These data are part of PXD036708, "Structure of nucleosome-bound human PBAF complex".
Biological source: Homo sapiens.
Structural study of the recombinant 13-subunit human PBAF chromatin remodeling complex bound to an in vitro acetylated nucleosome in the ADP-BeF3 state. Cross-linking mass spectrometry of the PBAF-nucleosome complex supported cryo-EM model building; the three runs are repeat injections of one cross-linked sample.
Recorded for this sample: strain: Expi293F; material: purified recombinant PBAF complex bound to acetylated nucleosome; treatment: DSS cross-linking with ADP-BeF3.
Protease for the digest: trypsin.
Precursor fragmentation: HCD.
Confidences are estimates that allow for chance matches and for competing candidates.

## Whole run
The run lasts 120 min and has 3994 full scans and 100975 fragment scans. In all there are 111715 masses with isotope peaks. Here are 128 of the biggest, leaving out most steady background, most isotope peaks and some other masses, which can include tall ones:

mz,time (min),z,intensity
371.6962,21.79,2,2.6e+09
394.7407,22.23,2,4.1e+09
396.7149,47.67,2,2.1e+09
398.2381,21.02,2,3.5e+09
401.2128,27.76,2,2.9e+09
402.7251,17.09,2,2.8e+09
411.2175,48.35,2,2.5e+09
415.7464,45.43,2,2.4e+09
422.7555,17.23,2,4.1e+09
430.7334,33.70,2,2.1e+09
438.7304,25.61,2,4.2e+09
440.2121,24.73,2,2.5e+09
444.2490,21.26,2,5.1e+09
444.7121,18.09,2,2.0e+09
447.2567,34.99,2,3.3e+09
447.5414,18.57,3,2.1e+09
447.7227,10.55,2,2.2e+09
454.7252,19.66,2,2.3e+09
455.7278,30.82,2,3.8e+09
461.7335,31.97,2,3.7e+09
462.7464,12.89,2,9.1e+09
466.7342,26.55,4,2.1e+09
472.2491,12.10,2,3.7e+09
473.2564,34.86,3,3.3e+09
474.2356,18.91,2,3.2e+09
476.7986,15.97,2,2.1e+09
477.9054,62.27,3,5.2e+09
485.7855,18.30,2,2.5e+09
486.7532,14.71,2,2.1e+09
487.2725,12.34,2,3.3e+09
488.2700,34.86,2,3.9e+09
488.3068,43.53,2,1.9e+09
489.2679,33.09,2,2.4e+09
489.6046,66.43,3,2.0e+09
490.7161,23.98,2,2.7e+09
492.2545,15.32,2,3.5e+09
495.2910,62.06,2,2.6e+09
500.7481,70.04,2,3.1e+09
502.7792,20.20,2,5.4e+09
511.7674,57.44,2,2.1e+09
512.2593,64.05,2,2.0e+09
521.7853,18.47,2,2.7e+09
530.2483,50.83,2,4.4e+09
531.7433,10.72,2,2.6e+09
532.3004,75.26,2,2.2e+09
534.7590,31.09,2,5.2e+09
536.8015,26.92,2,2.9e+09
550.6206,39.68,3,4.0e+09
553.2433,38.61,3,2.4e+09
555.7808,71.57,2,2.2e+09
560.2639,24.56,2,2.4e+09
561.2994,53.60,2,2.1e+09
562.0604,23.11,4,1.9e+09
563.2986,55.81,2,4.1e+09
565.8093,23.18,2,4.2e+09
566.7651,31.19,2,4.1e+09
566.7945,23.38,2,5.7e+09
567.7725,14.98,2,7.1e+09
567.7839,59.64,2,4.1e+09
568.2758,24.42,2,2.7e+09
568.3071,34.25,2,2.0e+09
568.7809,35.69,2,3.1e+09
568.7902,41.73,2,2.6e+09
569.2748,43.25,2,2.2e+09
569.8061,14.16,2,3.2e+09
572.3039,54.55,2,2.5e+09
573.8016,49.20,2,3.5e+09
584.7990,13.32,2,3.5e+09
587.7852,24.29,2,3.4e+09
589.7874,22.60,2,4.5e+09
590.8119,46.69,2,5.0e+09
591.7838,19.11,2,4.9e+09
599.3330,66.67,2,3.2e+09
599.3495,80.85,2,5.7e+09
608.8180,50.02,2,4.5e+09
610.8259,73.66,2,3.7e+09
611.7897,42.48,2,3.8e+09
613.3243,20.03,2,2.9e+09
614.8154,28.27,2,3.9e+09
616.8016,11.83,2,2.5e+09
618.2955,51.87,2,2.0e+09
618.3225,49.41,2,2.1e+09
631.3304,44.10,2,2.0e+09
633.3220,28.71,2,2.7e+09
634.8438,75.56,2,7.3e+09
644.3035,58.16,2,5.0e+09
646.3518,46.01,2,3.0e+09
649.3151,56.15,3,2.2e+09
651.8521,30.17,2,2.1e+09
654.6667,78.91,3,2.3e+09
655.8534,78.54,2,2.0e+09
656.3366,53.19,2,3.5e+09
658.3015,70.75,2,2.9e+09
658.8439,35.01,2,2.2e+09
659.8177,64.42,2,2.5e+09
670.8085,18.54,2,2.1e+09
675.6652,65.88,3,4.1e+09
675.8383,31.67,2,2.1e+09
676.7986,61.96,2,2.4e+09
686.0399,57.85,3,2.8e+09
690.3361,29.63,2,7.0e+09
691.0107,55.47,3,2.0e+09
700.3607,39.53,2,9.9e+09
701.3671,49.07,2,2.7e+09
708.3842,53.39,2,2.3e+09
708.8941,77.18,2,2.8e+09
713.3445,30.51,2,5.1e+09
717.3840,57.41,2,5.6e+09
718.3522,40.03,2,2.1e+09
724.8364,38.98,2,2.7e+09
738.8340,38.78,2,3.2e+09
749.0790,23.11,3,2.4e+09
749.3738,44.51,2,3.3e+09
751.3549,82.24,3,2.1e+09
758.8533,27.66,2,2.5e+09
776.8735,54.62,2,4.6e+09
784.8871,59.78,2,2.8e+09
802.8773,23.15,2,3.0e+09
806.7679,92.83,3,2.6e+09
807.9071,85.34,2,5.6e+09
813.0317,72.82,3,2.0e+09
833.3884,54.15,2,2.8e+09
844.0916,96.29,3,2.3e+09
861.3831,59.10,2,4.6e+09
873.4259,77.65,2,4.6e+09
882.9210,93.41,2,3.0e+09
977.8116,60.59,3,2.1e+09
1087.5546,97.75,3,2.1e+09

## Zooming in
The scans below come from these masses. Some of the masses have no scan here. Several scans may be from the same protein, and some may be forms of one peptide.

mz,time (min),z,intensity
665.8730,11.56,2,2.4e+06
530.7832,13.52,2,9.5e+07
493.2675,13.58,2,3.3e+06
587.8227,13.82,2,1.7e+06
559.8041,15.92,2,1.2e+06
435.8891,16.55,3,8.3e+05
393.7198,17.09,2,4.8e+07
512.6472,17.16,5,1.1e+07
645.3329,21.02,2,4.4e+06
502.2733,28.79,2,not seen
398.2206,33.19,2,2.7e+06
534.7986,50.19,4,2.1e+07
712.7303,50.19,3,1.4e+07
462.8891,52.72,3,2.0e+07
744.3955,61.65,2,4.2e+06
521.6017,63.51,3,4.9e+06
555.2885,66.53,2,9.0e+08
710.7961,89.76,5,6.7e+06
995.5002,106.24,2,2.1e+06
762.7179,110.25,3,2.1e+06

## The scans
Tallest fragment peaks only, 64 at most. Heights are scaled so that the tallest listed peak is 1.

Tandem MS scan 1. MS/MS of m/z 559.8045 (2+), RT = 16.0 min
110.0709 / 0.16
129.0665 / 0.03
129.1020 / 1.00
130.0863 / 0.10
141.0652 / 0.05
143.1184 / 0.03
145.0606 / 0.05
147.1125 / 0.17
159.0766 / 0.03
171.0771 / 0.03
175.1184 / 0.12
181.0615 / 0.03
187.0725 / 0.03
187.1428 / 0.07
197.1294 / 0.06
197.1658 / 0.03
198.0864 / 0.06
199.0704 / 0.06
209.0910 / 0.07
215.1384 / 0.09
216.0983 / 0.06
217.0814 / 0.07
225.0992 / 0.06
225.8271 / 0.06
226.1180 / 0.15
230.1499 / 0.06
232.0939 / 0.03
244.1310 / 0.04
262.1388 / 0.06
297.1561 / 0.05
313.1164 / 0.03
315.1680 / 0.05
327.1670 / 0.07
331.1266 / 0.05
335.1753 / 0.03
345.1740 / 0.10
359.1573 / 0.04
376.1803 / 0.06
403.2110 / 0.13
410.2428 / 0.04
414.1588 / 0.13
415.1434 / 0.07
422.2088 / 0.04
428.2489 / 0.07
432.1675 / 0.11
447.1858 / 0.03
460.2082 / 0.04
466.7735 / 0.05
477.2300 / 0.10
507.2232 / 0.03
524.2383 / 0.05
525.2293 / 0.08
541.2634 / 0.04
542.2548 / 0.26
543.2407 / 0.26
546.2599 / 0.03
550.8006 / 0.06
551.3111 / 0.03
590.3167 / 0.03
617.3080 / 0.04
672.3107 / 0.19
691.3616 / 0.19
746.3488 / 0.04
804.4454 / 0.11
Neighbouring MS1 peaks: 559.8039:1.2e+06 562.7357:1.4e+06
Proposed peptide: AN(+0.98)KITITNDK
How sure: near certain, 98%
What each peak is: 147.1125 y1, 262.1388 y2, 376.1803 y3, 477.2300 y4, 590.3167 y5, 691.3616 y6, 804.4454 y7, 466.7735 y8++, 187.0725 b2, 315.1680 b3, 428.2489 b4, 129.1020 y1-H2O, 130.0863 y1-NH3, 244.1310 y2-H2O, 359.1573 y3-NH3, 460.2082 y4-NH3, 297.1561 b3-H2O, 410.2428 b4-H2O, 159.0766 a2, 550.8006 p-H2O++, 313.1164 internal TND-H2O, 331.1266 internal TND

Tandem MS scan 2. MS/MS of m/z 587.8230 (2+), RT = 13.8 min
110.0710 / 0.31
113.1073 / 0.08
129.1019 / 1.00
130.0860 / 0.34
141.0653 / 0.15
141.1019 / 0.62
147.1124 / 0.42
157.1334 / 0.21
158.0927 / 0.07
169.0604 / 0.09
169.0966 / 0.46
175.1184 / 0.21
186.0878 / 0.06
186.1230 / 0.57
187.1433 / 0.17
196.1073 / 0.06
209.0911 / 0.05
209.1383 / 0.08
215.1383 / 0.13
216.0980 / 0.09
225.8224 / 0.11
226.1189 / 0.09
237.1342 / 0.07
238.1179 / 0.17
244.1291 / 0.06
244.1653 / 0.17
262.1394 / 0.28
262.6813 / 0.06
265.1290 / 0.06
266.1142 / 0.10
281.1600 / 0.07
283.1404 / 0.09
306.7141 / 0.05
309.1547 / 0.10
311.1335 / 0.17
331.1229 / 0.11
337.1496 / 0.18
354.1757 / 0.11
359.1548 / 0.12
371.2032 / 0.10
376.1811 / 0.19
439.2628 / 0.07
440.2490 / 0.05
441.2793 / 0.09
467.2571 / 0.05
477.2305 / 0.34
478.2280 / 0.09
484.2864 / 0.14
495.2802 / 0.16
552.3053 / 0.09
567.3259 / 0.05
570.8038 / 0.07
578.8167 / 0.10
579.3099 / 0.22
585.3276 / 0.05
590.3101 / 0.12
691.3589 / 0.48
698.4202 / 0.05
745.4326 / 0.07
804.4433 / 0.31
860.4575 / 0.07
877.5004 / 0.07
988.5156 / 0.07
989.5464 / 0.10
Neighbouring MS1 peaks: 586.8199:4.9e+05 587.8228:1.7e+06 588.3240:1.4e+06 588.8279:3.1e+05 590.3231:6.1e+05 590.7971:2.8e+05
Compared with scan 1, this peptide measures about 56.04 Da heavier. The peaks in common include that scan's y1, y2, y3, y4, y5, y6 and y7. Shifted by that mass: that scan's b3 to 371.2032, b4 to 484.2864.
Proposed peptide: ANK(+57.02)ITITNDK
How sure: very likely, 90%
What each peak is: 147.1124 y1, 262.1394 y2, 376.1811 y3, 477.2305 y4, 590.3101 y5, 691.3589 y6, 804.4433 y7, 495.2802 y8++, 552.3053 y9++, 186.0878 b2, 371.2032 b3, 484.2864 b4, 585.3276 b5, 698.4202 b6, 129.1019 y1-H2O, 130.0860 y1-NH3, 244.1291 y2-H2O, 359.1548 y3-NH3, 169.0604 b2-NH3, 354.1757 b3-NH3, 467.2571 b4-NH3, 567.3259 b5-H2O, 158.0927 a2, 578.8167 p-H2O++, 579.3099 p-NH3++, 331.1229 internal TND

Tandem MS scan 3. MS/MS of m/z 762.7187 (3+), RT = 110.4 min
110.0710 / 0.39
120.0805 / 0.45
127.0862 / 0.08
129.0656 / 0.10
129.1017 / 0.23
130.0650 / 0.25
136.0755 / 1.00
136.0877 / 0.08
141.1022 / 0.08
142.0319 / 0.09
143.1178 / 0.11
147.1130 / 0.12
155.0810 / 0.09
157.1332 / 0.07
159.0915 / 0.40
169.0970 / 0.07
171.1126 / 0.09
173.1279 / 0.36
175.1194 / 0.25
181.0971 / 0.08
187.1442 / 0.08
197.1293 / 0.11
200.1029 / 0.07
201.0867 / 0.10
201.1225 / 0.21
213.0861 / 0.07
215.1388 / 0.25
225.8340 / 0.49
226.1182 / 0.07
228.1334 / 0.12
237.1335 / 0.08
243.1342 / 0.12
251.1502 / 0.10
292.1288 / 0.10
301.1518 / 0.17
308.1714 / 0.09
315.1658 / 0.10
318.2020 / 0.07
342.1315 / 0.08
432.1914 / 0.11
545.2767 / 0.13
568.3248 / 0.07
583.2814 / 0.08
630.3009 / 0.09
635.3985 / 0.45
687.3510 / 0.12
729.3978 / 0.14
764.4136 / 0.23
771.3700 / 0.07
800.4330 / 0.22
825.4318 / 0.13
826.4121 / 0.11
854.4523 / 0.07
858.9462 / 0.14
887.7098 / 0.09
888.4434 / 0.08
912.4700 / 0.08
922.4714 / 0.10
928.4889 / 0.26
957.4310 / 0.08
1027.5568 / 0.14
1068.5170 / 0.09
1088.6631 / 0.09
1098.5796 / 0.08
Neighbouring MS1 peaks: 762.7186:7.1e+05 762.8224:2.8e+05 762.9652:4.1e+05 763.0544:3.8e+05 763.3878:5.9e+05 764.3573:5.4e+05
Proposed peptide: SINPDEAVAYGAAVQAAILMGD(-18.01)K
How sure: very likely, 90%
What each peak is: 147.1130 y1, 301.1518 y3, 432.1914 y4, 545.2767 y5, 729.3978 y7, 800.4330 y8, 928.4889 y9, 1027.5568 y10, 1098.5796 y11, 201.1225 b2, 315.1658 b3, 129.1017 y1-H2O, 226.1182 y2-H2O, 173.1279 a2, 200.1029 internal GAA, 292.1288 internal AYG, 342.1315 internal PDE, 136.0755 imm. Y

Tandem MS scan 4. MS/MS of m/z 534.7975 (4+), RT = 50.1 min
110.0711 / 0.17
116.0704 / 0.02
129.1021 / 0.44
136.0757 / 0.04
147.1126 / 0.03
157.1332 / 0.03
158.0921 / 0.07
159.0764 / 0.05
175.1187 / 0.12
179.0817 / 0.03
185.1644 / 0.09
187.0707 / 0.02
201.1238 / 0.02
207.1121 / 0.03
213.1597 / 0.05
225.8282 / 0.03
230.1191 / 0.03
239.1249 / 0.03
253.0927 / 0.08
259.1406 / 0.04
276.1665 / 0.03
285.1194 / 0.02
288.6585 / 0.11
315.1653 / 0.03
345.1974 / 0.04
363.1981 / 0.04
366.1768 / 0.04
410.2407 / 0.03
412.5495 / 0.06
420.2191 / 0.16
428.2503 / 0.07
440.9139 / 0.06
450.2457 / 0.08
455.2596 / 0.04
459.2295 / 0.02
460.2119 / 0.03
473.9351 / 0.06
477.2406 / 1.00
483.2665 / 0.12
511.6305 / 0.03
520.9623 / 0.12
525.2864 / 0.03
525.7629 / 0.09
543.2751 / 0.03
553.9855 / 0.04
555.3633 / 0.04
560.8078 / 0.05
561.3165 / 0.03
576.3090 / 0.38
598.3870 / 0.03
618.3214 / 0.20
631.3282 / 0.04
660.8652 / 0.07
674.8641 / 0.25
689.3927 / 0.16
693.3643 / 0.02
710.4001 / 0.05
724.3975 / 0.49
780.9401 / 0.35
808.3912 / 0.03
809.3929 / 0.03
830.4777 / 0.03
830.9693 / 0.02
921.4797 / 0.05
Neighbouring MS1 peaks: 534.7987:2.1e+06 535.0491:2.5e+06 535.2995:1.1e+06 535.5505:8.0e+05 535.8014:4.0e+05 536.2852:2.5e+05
Proposed peptide: DAKLDKAQIHDLVLVGGSTR
How sure: near certain, 99%
What each peak is: 175.1187 y1, 276.1665 y2, 363.1981 y3, 420.2191 y4, 477.2406 y5, 239.1249 y5++, 576.3090 y6, 288.6585 y6++, 689.3927 y7, 345.1974 y7++, 187.0707 b2, 315.1653 b3, 428.2503 b4, 543.2751 b5, 560.8078 b10++, 618.3214 b11++, 412.5495 b11+++, 674.8641 b12++, 450.2457 b12+++, 724.3975 b13++, 483.2665 b13+++, 780.9401 b14++, 520.9623 b14+++, 830.4777 b15++, 553.9855 b15+++, 158.0921 y1-NH3, 259.1406 y2-NH3, 459.2295 y5-H2O, 460.2119 y5-NH3, 230.1191 y5-H2O++, 410.2407 b4-H2O, 159.0764 a2, 185.1644 internal LV-CO, 213.1597 internal LV, 253.0927 internal HD, 366.1768 internal IHD, 110.0711 imm. H

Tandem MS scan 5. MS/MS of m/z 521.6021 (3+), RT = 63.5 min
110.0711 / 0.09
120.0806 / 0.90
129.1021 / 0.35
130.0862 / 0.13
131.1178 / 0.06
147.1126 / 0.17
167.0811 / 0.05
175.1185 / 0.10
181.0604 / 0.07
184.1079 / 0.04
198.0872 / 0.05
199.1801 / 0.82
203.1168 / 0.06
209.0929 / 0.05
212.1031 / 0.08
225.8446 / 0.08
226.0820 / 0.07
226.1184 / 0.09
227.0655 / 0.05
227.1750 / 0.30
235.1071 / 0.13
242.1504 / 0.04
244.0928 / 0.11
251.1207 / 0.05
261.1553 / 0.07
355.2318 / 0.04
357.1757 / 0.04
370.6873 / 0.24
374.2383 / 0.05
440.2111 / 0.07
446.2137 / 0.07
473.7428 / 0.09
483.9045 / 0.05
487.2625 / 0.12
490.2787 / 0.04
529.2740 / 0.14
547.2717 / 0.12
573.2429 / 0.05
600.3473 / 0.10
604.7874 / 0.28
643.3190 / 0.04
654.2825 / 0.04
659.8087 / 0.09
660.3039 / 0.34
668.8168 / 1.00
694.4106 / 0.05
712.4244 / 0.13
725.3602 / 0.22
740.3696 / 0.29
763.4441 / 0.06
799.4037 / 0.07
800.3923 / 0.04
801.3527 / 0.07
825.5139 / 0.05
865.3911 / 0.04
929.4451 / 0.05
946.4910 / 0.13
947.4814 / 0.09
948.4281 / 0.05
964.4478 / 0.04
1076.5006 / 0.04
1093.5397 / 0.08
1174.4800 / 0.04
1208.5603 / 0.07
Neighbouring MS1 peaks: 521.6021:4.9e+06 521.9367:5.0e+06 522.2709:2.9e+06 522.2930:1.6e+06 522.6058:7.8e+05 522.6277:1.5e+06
Proposed peptide: LLQDFFN(-17.03)GRDLNK
How sure: likely, 70%
What each peak is: 147.1126 y1, 261.1553 y2, 374.2383 y3, 799.4037 y7, 473.7428 y8++, 1093.5397 y9, 547.2717 y9++, 1208.5603 y10, 604.7874 y10++, 668.8168 y11++, 446.2137 y11+++, 725.3602 y12++, 483.9045 y12+++, 227.1750 b2, 355.2318 b3, 129.1021 y1-H2O, 130.0862 y1-NH3, 929.4451 y8-NH3, 659.8087 y11-H2O++, 660.3039 y11-NH3++, 643.3190 b11-NH3++, 199.1801 a2, 242.1504 internal LQ, 244.0928 internal QD, 357.1757 internal LQD, 120.0806 imm. F

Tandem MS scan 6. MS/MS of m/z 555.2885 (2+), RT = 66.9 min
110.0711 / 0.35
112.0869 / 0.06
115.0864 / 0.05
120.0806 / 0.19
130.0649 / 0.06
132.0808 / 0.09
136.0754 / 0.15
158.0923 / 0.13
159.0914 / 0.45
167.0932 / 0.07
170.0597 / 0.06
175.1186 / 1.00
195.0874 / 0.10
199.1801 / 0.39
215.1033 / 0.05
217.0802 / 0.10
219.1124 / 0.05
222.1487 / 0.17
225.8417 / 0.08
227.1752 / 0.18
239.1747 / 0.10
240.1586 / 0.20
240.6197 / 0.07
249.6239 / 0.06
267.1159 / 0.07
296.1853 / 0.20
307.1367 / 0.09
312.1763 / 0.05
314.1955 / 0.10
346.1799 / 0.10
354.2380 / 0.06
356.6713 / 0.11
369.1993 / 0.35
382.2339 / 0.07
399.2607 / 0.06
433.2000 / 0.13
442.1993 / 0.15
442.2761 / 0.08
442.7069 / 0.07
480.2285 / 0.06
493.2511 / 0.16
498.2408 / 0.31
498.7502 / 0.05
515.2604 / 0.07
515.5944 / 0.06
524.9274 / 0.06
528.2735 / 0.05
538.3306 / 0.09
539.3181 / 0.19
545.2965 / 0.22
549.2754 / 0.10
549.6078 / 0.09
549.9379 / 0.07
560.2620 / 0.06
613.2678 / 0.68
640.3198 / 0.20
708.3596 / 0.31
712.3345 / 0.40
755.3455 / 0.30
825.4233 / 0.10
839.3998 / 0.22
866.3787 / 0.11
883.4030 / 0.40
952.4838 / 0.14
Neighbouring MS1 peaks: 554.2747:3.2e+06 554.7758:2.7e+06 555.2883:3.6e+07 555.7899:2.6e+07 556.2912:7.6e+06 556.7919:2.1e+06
Proposed peptide: LLQDFFNGR
How sure: near certain, 99%
What each peak is: 175.1186 y1, 346.1799 y3, 493.2511 y4, 640.3198 y5, 755.3455 y6, 883.4030 y7, 498.7502 y8++, 227.1752 b2, 158.0923 y1-NH3, 866.3787 y7-NH3, 433.2000 y7-H2O++, 199.1801 a2, 112.0869 imm. R-NH3, 120.0806 imm. F

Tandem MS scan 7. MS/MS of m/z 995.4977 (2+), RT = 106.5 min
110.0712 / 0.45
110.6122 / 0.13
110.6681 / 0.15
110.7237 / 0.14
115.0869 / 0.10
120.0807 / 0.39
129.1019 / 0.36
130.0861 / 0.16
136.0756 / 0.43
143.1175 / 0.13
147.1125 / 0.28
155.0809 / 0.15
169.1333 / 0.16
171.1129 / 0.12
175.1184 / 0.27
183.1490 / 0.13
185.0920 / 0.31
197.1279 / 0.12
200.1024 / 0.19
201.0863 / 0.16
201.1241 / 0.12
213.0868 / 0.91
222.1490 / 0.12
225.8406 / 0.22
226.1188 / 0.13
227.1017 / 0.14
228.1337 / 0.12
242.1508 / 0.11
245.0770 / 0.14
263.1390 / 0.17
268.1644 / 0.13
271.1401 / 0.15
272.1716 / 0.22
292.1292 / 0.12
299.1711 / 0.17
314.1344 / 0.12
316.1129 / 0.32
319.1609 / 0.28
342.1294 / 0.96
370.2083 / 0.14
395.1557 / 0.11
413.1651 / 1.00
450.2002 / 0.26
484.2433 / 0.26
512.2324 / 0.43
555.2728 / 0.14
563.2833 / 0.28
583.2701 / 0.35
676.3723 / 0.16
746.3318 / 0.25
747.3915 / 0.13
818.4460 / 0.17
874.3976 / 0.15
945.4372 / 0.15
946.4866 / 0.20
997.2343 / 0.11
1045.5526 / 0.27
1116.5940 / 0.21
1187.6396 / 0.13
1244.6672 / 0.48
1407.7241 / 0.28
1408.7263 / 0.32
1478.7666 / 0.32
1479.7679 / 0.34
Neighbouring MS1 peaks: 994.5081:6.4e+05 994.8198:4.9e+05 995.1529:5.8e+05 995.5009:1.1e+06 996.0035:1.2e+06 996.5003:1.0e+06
Proposed peptide: PDEAVAYGAAVQAAILMGDK
How sure: near certain, 99%
What each peak is: 147.1125 y1, 319.1609 y3, 450.2002 y4, 563.2833 y5, 676.3723 y6, 818.4460 y8, 946.4866 y9, 1045.5526 y10, 1116.5940 y11, 1187.6396 y12, 1244.6672 y13, 1407.7241 y14, 1478.7666 y15, 213.0868 b2, 342.1294 b3, 413.1651 b4, 512.2324 b5, 583.2701 b6, 746.3318 b7, 874.3976 b9, 945.4372 b10, 129.1019 y1-H2O, 130.0861 y1-NH3, 395.1557 b4-H2O, 185.0920 a2, 314.1344 a3, 555.2728 a6, 143.1175 internal AV-CO, 171.1129 internal AV, 200.1024 internal QA, 201.0863 internal EA, 228.1337 internal VQ, 242.1508 internal AVA, 245.0770 internal DE, 271.1401 internal QAA, 292.1292 internal AYG, 299.1711 internal AVQ, 316.1129 internal DEA, 370.2083 internal AAVQ, 136.0756 imm. Y, 1408.7263 y14 M+1, 1479.7679 y15 M+1

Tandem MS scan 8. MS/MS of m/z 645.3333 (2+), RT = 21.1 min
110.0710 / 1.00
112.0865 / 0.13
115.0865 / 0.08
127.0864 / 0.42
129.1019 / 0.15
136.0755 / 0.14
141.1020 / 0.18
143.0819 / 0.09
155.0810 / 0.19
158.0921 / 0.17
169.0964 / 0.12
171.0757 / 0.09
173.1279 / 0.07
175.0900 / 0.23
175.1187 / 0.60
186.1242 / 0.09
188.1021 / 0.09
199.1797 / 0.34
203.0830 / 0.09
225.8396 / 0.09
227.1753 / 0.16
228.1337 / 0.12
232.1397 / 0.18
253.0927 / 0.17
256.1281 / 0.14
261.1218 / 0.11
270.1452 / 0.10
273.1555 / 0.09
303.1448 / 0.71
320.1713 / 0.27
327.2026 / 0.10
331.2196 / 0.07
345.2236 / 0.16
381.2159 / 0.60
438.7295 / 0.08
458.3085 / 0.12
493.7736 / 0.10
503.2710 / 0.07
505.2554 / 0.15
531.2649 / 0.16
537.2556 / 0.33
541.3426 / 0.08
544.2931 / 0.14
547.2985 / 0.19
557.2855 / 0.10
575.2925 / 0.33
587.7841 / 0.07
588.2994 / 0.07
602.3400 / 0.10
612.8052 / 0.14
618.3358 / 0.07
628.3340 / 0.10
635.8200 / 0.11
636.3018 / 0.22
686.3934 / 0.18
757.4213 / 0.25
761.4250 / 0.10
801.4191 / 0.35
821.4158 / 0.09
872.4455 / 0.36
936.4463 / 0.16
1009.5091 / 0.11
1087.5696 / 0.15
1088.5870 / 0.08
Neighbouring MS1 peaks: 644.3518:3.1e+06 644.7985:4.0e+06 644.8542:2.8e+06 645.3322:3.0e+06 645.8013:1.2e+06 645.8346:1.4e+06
Proposed peptide: AMTK(+57.02)DNNLLGR
How sure: likely, 75%
What each peak is: 175.1187 y1, 232.1397 y2, 345.2236 y3, 458.3085 y4, 686.3934 y6, 801.4191 y7, 493.7736 y8++, 1087.5696 y9, 544.2931 y9++, 203.0830 b2, 158.0921 y1-NH3, 175.0900 a2, 112.0865 imm. R-NH3

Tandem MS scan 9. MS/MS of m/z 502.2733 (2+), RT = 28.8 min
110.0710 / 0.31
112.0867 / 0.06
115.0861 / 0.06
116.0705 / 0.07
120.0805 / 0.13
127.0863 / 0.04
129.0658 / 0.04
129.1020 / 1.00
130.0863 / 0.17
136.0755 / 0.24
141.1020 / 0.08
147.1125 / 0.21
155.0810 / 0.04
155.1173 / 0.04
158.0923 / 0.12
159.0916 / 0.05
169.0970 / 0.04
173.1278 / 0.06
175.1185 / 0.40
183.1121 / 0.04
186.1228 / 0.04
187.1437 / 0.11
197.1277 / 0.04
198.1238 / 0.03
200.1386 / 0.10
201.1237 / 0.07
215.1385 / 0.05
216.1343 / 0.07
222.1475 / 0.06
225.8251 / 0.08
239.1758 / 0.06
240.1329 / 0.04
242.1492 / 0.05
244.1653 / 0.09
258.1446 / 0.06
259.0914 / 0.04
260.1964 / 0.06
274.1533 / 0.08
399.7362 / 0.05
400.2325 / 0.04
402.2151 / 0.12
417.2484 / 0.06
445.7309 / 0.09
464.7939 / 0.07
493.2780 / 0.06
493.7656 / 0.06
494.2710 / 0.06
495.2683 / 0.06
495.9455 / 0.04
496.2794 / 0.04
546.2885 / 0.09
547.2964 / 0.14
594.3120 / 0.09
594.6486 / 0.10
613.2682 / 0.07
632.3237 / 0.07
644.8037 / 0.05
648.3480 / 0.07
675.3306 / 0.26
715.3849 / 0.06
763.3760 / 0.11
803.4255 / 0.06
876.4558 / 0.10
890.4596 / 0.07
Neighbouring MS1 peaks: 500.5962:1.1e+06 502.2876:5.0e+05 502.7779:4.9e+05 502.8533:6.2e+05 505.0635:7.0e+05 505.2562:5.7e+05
Proposed peptide: LSKEEIER
How sure: near certain, 99%
What each peak is: 175.1185 y1, 417.2484 y3, 546.2885 y4, 675.3306 y5, 803.4255 y6, 402.2151 y6++, 890.4596 y7, 445.7309 y7++, 201.1237 b2, 158.0923 y1-NH3, 183.1121 b2-H2O, 173.1278 a2, 493.7656 p-NH3++, 112.0867 imm. R-NH3, 494.2710 p-NH3++ M+1

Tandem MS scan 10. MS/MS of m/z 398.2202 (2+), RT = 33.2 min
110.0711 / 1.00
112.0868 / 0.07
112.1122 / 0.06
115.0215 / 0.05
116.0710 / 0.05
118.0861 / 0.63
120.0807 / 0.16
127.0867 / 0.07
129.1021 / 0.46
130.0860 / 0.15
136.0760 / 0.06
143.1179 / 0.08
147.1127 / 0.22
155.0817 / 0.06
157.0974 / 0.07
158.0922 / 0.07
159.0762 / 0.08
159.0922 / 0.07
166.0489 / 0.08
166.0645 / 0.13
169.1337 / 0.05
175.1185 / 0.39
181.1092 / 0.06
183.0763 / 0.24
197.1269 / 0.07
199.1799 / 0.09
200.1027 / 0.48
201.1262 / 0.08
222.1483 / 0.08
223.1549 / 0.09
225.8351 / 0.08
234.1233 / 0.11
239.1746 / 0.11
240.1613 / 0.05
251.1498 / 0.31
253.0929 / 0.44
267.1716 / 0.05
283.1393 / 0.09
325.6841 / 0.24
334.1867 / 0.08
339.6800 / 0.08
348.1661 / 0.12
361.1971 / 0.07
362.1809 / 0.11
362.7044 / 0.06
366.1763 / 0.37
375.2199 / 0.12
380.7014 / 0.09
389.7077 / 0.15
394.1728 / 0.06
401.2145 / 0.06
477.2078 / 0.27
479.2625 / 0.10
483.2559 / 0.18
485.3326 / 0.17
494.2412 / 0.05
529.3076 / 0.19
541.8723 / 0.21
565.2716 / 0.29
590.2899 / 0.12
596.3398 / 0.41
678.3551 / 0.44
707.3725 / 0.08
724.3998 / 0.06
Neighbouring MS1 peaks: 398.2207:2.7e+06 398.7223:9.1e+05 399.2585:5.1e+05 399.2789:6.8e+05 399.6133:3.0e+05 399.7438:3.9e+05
Proposed peptide: AQIHDLV
How sure: very likely, 95%
What each peak is: 118.0861 y1, 483.2559 y4, 596.3398 y5, 724.3998 y6, 362.7044 y6++, 200.1027 b2, 565.2716 b5, 283.1393 b5++, 678.3551 b6, 339.6800 b6++, 707.3725 y6-NH3, 183.0763 b2-NH3, 389.7077 p-NH3++, 366.1763 internal IHD, 479.2625 internal IHDL, 110.0711 imm. H

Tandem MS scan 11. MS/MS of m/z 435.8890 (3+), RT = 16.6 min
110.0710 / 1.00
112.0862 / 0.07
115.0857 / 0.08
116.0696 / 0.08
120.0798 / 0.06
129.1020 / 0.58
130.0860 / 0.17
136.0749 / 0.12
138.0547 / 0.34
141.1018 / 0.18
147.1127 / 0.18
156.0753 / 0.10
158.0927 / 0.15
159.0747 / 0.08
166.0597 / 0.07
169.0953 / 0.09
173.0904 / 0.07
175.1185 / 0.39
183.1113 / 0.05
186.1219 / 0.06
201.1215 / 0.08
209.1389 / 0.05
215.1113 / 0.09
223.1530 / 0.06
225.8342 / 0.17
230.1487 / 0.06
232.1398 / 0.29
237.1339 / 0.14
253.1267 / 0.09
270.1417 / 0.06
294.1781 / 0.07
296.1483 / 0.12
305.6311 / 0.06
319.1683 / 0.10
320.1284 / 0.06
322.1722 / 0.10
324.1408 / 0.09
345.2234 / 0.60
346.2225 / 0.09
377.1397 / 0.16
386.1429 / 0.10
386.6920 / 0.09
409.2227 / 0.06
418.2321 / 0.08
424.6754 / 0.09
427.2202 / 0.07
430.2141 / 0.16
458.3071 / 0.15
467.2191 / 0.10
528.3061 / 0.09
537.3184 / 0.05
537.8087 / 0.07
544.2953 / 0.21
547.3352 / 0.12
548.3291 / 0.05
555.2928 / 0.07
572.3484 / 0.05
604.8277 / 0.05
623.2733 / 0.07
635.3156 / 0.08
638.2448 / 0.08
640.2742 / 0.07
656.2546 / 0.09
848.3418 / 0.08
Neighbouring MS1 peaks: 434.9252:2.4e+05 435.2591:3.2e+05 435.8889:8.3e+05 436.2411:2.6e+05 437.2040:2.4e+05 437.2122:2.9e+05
Proposed peptide: AM(+15.99)TK(+57.02)DNNLLGR
How sure: likely, 65%
Could also be: AM(+15.99)TKD(+57.02)NNLLGR (long shot, 15%)
The fragments leave the site open.
What each peak is, taking the likeliest candidate: 175.1185 y1, 232.1398 y2, 345.2234 y3, 458.3071 y4, 572.3484 y5, 544.2953 y9++, 320.1284 b3, 253.1267 b4++, 424.6754 b7++, 158.0927 y1-NH3, 215.1113 y2-NH3, 430.2141 p-NH3+++, 112.0862 imm. R-NH3

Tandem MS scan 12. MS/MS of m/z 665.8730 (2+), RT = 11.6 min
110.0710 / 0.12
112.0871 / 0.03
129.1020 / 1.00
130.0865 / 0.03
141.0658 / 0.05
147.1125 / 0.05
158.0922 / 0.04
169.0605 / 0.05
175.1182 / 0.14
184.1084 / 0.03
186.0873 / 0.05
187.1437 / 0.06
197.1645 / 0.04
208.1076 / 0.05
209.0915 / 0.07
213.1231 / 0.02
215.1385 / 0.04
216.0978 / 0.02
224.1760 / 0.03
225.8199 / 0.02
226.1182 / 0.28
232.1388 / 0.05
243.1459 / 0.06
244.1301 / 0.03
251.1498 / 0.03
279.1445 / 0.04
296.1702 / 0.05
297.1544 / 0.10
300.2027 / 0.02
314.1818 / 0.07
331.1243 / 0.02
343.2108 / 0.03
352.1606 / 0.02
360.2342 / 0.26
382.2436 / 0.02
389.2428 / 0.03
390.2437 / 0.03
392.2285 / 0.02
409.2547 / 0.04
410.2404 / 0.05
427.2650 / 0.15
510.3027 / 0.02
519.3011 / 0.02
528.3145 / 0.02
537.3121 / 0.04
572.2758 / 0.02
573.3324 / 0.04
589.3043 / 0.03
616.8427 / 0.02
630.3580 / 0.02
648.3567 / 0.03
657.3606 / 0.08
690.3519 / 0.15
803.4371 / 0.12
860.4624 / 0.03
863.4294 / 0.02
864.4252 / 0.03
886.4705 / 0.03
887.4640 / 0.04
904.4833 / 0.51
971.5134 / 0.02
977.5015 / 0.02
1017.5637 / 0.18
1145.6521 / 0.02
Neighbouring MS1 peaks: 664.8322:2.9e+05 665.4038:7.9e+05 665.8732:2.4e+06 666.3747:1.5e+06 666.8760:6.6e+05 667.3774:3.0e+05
Compared with scan 2, this peptide measures about 156.10 Da heavier. Recurring here: scan 2's b2. Moved by the same mass, divided by the ion's charge: that scan's y8++ to 573.3324 (y10++ here), y9++ to 630.3580 (y11++ here).
Proposed peptide: ANKITITNDKGR
How sure: near certain, 99%
What each peak is: 175.1182 y1, 232.1388 y2, 360.2342 y3, 589.3043 y5, 690.3519 y6, 803.4371 y7, 904.4833 y8, 1017.5637 y9, 1145.6521 y10, 573.3324 y10++, 630.3580 y11++, 186.0873 b2, 314.1818 b3, 427.2650 b4, 528.3145 b5, 971.5134 b9, 343.2108 y3-NH3, 572.2758 y5-NH3, 886.4705 y8-H2O, 887.4640 y8-NH3, 169.0605 b2-NH3, 296.1702 b3-H2O, 297.1544 b3-NH3, 409.2547 b4-H2O, 410.2404 b4-NH3, 510.3027 b5-H2O, 158.0922 a2, 657.3606 p-NH3++, 187.1437 internal IT-CO, 215.1385 internal IT, 216.0978 internal TN, 243.1459 internal NK, 244.1301 internal DK, 331.1243 internal TND, 112.0871 imm. R-NH3

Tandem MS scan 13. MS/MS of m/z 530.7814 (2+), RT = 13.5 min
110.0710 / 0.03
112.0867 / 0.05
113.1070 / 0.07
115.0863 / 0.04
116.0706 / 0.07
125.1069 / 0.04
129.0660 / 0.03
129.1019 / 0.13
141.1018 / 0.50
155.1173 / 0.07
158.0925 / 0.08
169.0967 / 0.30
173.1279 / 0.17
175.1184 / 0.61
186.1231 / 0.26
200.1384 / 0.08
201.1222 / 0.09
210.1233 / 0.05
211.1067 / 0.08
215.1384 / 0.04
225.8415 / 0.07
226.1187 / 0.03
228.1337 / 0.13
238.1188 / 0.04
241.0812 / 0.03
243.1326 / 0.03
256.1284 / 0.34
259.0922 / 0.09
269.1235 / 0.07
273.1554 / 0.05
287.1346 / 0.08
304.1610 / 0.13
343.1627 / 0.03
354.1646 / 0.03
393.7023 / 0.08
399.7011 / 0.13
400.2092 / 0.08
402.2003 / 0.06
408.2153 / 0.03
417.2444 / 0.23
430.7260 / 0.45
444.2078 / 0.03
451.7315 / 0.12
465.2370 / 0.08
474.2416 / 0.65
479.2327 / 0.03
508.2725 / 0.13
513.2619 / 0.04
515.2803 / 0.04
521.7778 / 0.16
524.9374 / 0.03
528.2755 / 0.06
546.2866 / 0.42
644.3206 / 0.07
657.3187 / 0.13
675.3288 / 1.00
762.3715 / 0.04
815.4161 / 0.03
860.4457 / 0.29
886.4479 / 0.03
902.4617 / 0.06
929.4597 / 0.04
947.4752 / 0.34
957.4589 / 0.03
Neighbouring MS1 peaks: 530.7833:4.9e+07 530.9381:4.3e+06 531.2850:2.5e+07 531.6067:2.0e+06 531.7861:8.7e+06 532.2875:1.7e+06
Against scan 9, the neutral mass is about 57.02 Da heavier. The peaks in common include that scan's b2, y1, y3, y4 and y5. Moved by the same mass, divided by the ion's charge: that scan's y6 to 860.4457, y6++ to 430.7260, y7 to 947.4752, y7++ to 474.2416.
Proposed peptide: LSK(+57.02)EEIER
How sure: very likely, 90%
What each peak is: 175.1184 y1, 304.1610 y2, 417.2444 y3, 546.2866 y4, 675.3288 y5, 860.4457 y6, 430.7260 y6++, 947.4752 y7, 474.2416 y7++, 201.1222 b2, 515.2803 b4, 644.3206 b5, 886.4479 b7, 158.0925 y1-NH3, 287.1346 y2-NH3, 528.2755 y4-H2O, 657.3187 y5-H2O, 929.4597 y7-H2O, 465.2370 y7-H2O++, 173.1279 a2, 521.7778 p-H2O++, 215.1384 internal EI-CO, 241.0812 internal EE-H2O, 243.1326 internal EI, 259.0922 internal EE, 273.1554 internal SK(+57.02), 402.2003 internal SK(+57.02)E, 444.2078 internal K(+57.02)EE, 112.0867 imm. R-NH3

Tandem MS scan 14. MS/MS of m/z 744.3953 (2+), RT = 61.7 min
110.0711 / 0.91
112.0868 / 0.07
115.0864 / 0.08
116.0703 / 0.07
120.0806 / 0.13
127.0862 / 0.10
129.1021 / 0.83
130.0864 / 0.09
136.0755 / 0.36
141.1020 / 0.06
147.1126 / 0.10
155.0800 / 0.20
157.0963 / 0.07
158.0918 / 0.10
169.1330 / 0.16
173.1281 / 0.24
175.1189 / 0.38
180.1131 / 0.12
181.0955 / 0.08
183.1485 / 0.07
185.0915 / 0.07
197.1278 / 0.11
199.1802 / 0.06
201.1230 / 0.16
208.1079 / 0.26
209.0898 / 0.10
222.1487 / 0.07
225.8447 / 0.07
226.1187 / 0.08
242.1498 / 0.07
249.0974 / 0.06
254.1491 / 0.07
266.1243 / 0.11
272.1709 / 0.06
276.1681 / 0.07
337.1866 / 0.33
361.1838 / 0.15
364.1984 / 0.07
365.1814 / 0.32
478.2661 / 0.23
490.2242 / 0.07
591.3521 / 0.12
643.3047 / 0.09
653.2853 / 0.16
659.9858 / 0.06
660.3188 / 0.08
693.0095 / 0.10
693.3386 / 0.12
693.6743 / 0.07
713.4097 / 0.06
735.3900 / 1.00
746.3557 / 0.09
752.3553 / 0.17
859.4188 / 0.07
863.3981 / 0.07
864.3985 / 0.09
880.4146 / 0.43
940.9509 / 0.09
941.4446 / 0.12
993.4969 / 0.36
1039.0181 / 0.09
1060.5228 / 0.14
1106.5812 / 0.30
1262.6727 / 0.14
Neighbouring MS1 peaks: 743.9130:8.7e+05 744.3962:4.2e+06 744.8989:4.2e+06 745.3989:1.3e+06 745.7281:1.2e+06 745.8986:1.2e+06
Proposed peptide: QPGVLIQVYEGER
How sure: near certain, 99%
What each peak is: 175.1189 y1, 361.1838 y3, 490.2242 y4, 653.2853 y5, 752.3553 y6, 880.4146 y7, 993.4969 y8, 1106.5812 y9, 1262.6727 y11, 226.1187 b2, 158.0918 y1-NH3, 208.1079 b2-H2O, 209.0898 b2-NH3, 364.1984 b4-H2O, 365.1814 b4-NH3, 478.2661 b5-NH3, 591.3521 b6-NH3, 735.3900 p-H2O++, 127.0862 internal PG-CO, 129.1021 internal GV-CO, 155.0800 internal PG, 157.0963 internal GV, 242.1498 internal IQ, 254.1491 internal PGV, 112.0868 imm. R-NH3, 136.0755 imm. Y

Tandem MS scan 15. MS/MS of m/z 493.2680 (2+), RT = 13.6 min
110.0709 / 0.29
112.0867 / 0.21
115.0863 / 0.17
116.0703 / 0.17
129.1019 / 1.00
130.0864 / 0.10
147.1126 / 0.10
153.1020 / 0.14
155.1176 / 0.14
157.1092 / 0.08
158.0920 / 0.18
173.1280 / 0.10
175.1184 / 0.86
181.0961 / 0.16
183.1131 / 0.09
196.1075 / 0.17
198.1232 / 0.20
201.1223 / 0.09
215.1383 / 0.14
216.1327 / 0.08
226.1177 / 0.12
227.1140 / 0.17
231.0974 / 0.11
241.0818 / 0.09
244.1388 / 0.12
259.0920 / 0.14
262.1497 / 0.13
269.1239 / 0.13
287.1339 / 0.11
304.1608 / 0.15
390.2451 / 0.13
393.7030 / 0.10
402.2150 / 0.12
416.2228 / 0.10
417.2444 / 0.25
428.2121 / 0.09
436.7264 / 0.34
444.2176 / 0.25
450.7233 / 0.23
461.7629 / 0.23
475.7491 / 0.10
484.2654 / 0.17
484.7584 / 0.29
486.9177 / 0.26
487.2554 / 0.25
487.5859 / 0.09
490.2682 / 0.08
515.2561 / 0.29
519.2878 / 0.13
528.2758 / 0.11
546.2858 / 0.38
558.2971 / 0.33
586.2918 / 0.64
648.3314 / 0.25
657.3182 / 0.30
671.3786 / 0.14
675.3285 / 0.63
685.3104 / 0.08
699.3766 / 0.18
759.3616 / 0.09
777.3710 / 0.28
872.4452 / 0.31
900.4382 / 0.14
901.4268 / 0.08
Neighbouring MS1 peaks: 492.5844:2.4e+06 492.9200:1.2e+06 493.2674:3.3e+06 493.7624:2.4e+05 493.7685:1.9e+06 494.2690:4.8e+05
Against scan 9, the neutral mass is about 18.01 Da lighter. Recurring here: that scan's y1, y3, y4, y5 and y6++. Moved by the same mass, divided by the ion's charge: scan 9's b2 to 183.1131, y7 to 872.4452, y7++ to 436.7264.
Proposed peptide: LS(-18.01)KEEIER
How sure: very likely, 85%
What each peak is: 175.1184 y1, 304.1608 y2, 417.2444 y3, 546.2858 y4, 675.3285 y5, 402.2150 y6++, 872.4452 y7, 436.7264 y7++, 183.1131 b2, 157.1092 y1-H2O, 158.0920 y1-NH3, 287.1339 y2-NH3, 528.2758 y4-H2O, 657.3182 y5-H2O, 393.7030 y6-NH3++, 428.2121 y7-NH3++, 155.1176 a2, 484.2654 p-H2O++, 484.7584 p-NH3++, 112.0867 imm. R-NH3

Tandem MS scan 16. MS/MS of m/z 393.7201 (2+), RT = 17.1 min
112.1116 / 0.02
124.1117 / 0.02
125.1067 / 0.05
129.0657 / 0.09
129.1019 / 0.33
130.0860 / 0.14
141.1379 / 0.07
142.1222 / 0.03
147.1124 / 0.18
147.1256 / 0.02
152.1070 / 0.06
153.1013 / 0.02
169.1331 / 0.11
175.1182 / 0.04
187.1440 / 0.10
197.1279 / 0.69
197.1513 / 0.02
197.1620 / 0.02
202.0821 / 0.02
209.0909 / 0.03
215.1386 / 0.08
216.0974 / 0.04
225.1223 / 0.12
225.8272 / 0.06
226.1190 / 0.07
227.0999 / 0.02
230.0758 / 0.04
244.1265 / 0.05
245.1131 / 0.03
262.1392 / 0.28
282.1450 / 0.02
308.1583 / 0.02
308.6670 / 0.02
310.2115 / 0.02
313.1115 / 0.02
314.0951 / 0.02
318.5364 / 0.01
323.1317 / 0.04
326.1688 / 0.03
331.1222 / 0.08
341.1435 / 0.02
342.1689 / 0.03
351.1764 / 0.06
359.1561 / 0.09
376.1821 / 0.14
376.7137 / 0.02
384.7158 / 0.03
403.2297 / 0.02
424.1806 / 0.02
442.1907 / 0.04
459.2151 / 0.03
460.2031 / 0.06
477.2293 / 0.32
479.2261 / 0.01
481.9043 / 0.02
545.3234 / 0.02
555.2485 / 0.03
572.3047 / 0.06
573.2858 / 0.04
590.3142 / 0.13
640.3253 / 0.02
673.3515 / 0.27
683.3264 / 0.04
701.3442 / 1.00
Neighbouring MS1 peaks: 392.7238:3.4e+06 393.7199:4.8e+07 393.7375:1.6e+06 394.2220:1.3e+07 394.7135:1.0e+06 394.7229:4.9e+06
Compared with scan 2, this peptide measures about 388.21 Da lighter. Recurring here: scan 2's y1, y2, y3, y4 and y5. Shifted by that mass: scan 2's b5 to 197.1279 (b2 here), b6 to 310.2115 (b3 here).
Proposed peptide: IT(-18.01)ITNDK
How sure: very likely, 90%
What each peak is: 147.1124 y1, 262.1392 y2, 376.1821 y3, 477.2293 y4, 590.3142 y5, 673.3515 y6, 197.1279 b2, 310.2115 b3, 640.3253 b6, 129.1019 y1-H2O, 130.0860 y1-NH3, 244.1265 y2-H2O, 245.1131 y2-NH3, 359.1561 y3-NH3, 459.2151 y4-H2O, 460.2031 y4-NH3, 572.3047 y5-H2O, 573.2858 y5-NH3, 169.1331 a2, 384.7158 p-H2O++, 187.1440 internal IT-CO, 202.0821 internal ND-CO, 215.1386 internal IT, 216.0974 internal TN, 230.0758 internal ND, 313.1115 internal TND-H2O, 331.1222 internal TND

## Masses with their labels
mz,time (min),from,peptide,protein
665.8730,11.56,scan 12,ANKITITNDKGR,HSPA1A (or a close relative)
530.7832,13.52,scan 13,LSK(+57.02)EEIER,HSPA1A (or a close relative)
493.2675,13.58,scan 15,LS(-18.01)KEEIER,HSPA1A (or a close relative)
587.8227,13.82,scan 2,ANK(+57.02)ITITNDK,HSPA1A (or a close relative)
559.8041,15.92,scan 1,AN(+0.98)KITITNDK,HSPA1A (or a close relative)
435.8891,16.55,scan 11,AM(+15.99)TK(+57.02)DNNLLGR (site uncertain),HSPA1A (or a close relative)
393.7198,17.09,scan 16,IT(-18.01)ITNDK,HSPA1A (or a close relative)
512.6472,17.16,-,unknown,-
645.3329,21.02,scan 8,AMTK(+57.02)DNNLLGR (uncertain),"HSPA1A (or a close relative), if the peptide is right"
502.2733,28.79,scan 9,LSKEEIER,HSPA1A (or a close relative)
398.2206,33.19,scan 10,AQIHDLV,HSPA1A
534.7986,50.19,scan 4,DAKLDKAQIHDLVLVGGSTR,HSPA1A
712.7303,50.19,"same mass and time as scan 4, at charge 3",DAKLDKAQIHDLVLVGGSTR,HSPA1A
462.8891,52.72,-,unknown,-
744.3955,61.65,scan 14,QPGVLIQVYEGER,HSPA1A (or a close relative)
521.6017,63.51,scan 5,LLQDFFN(-17.03)GRDLNK (uncertain),"HSPA1A, if the peptide is right"
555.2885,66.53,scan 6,LLQDFFNGR,HSPA1A
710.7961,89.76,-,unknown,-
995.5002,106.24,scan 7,PDEAVAYGAAVQAAILMGDK,HSPA1A (or a close relative)
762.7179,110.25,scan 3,SINPDEAVAYGAAVQAAILMGD(-18.01)K,HSPA1A (or a close relative)

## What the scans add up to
- Scans 1, 2, 3, 4, 6, 7, 9, 10, 11, 12, 13, 14, 15 and 16: 11 peptides of Heat shock 70 kDa protein 1A (HSPA1A, P0DMV8). These scans cover residues 323-342, 349-357, 362-384, 435-458 and 498-517 of its 641 residues. 8 of the peptides could also come from a close relative. Scans 5 and 8 may belong here too.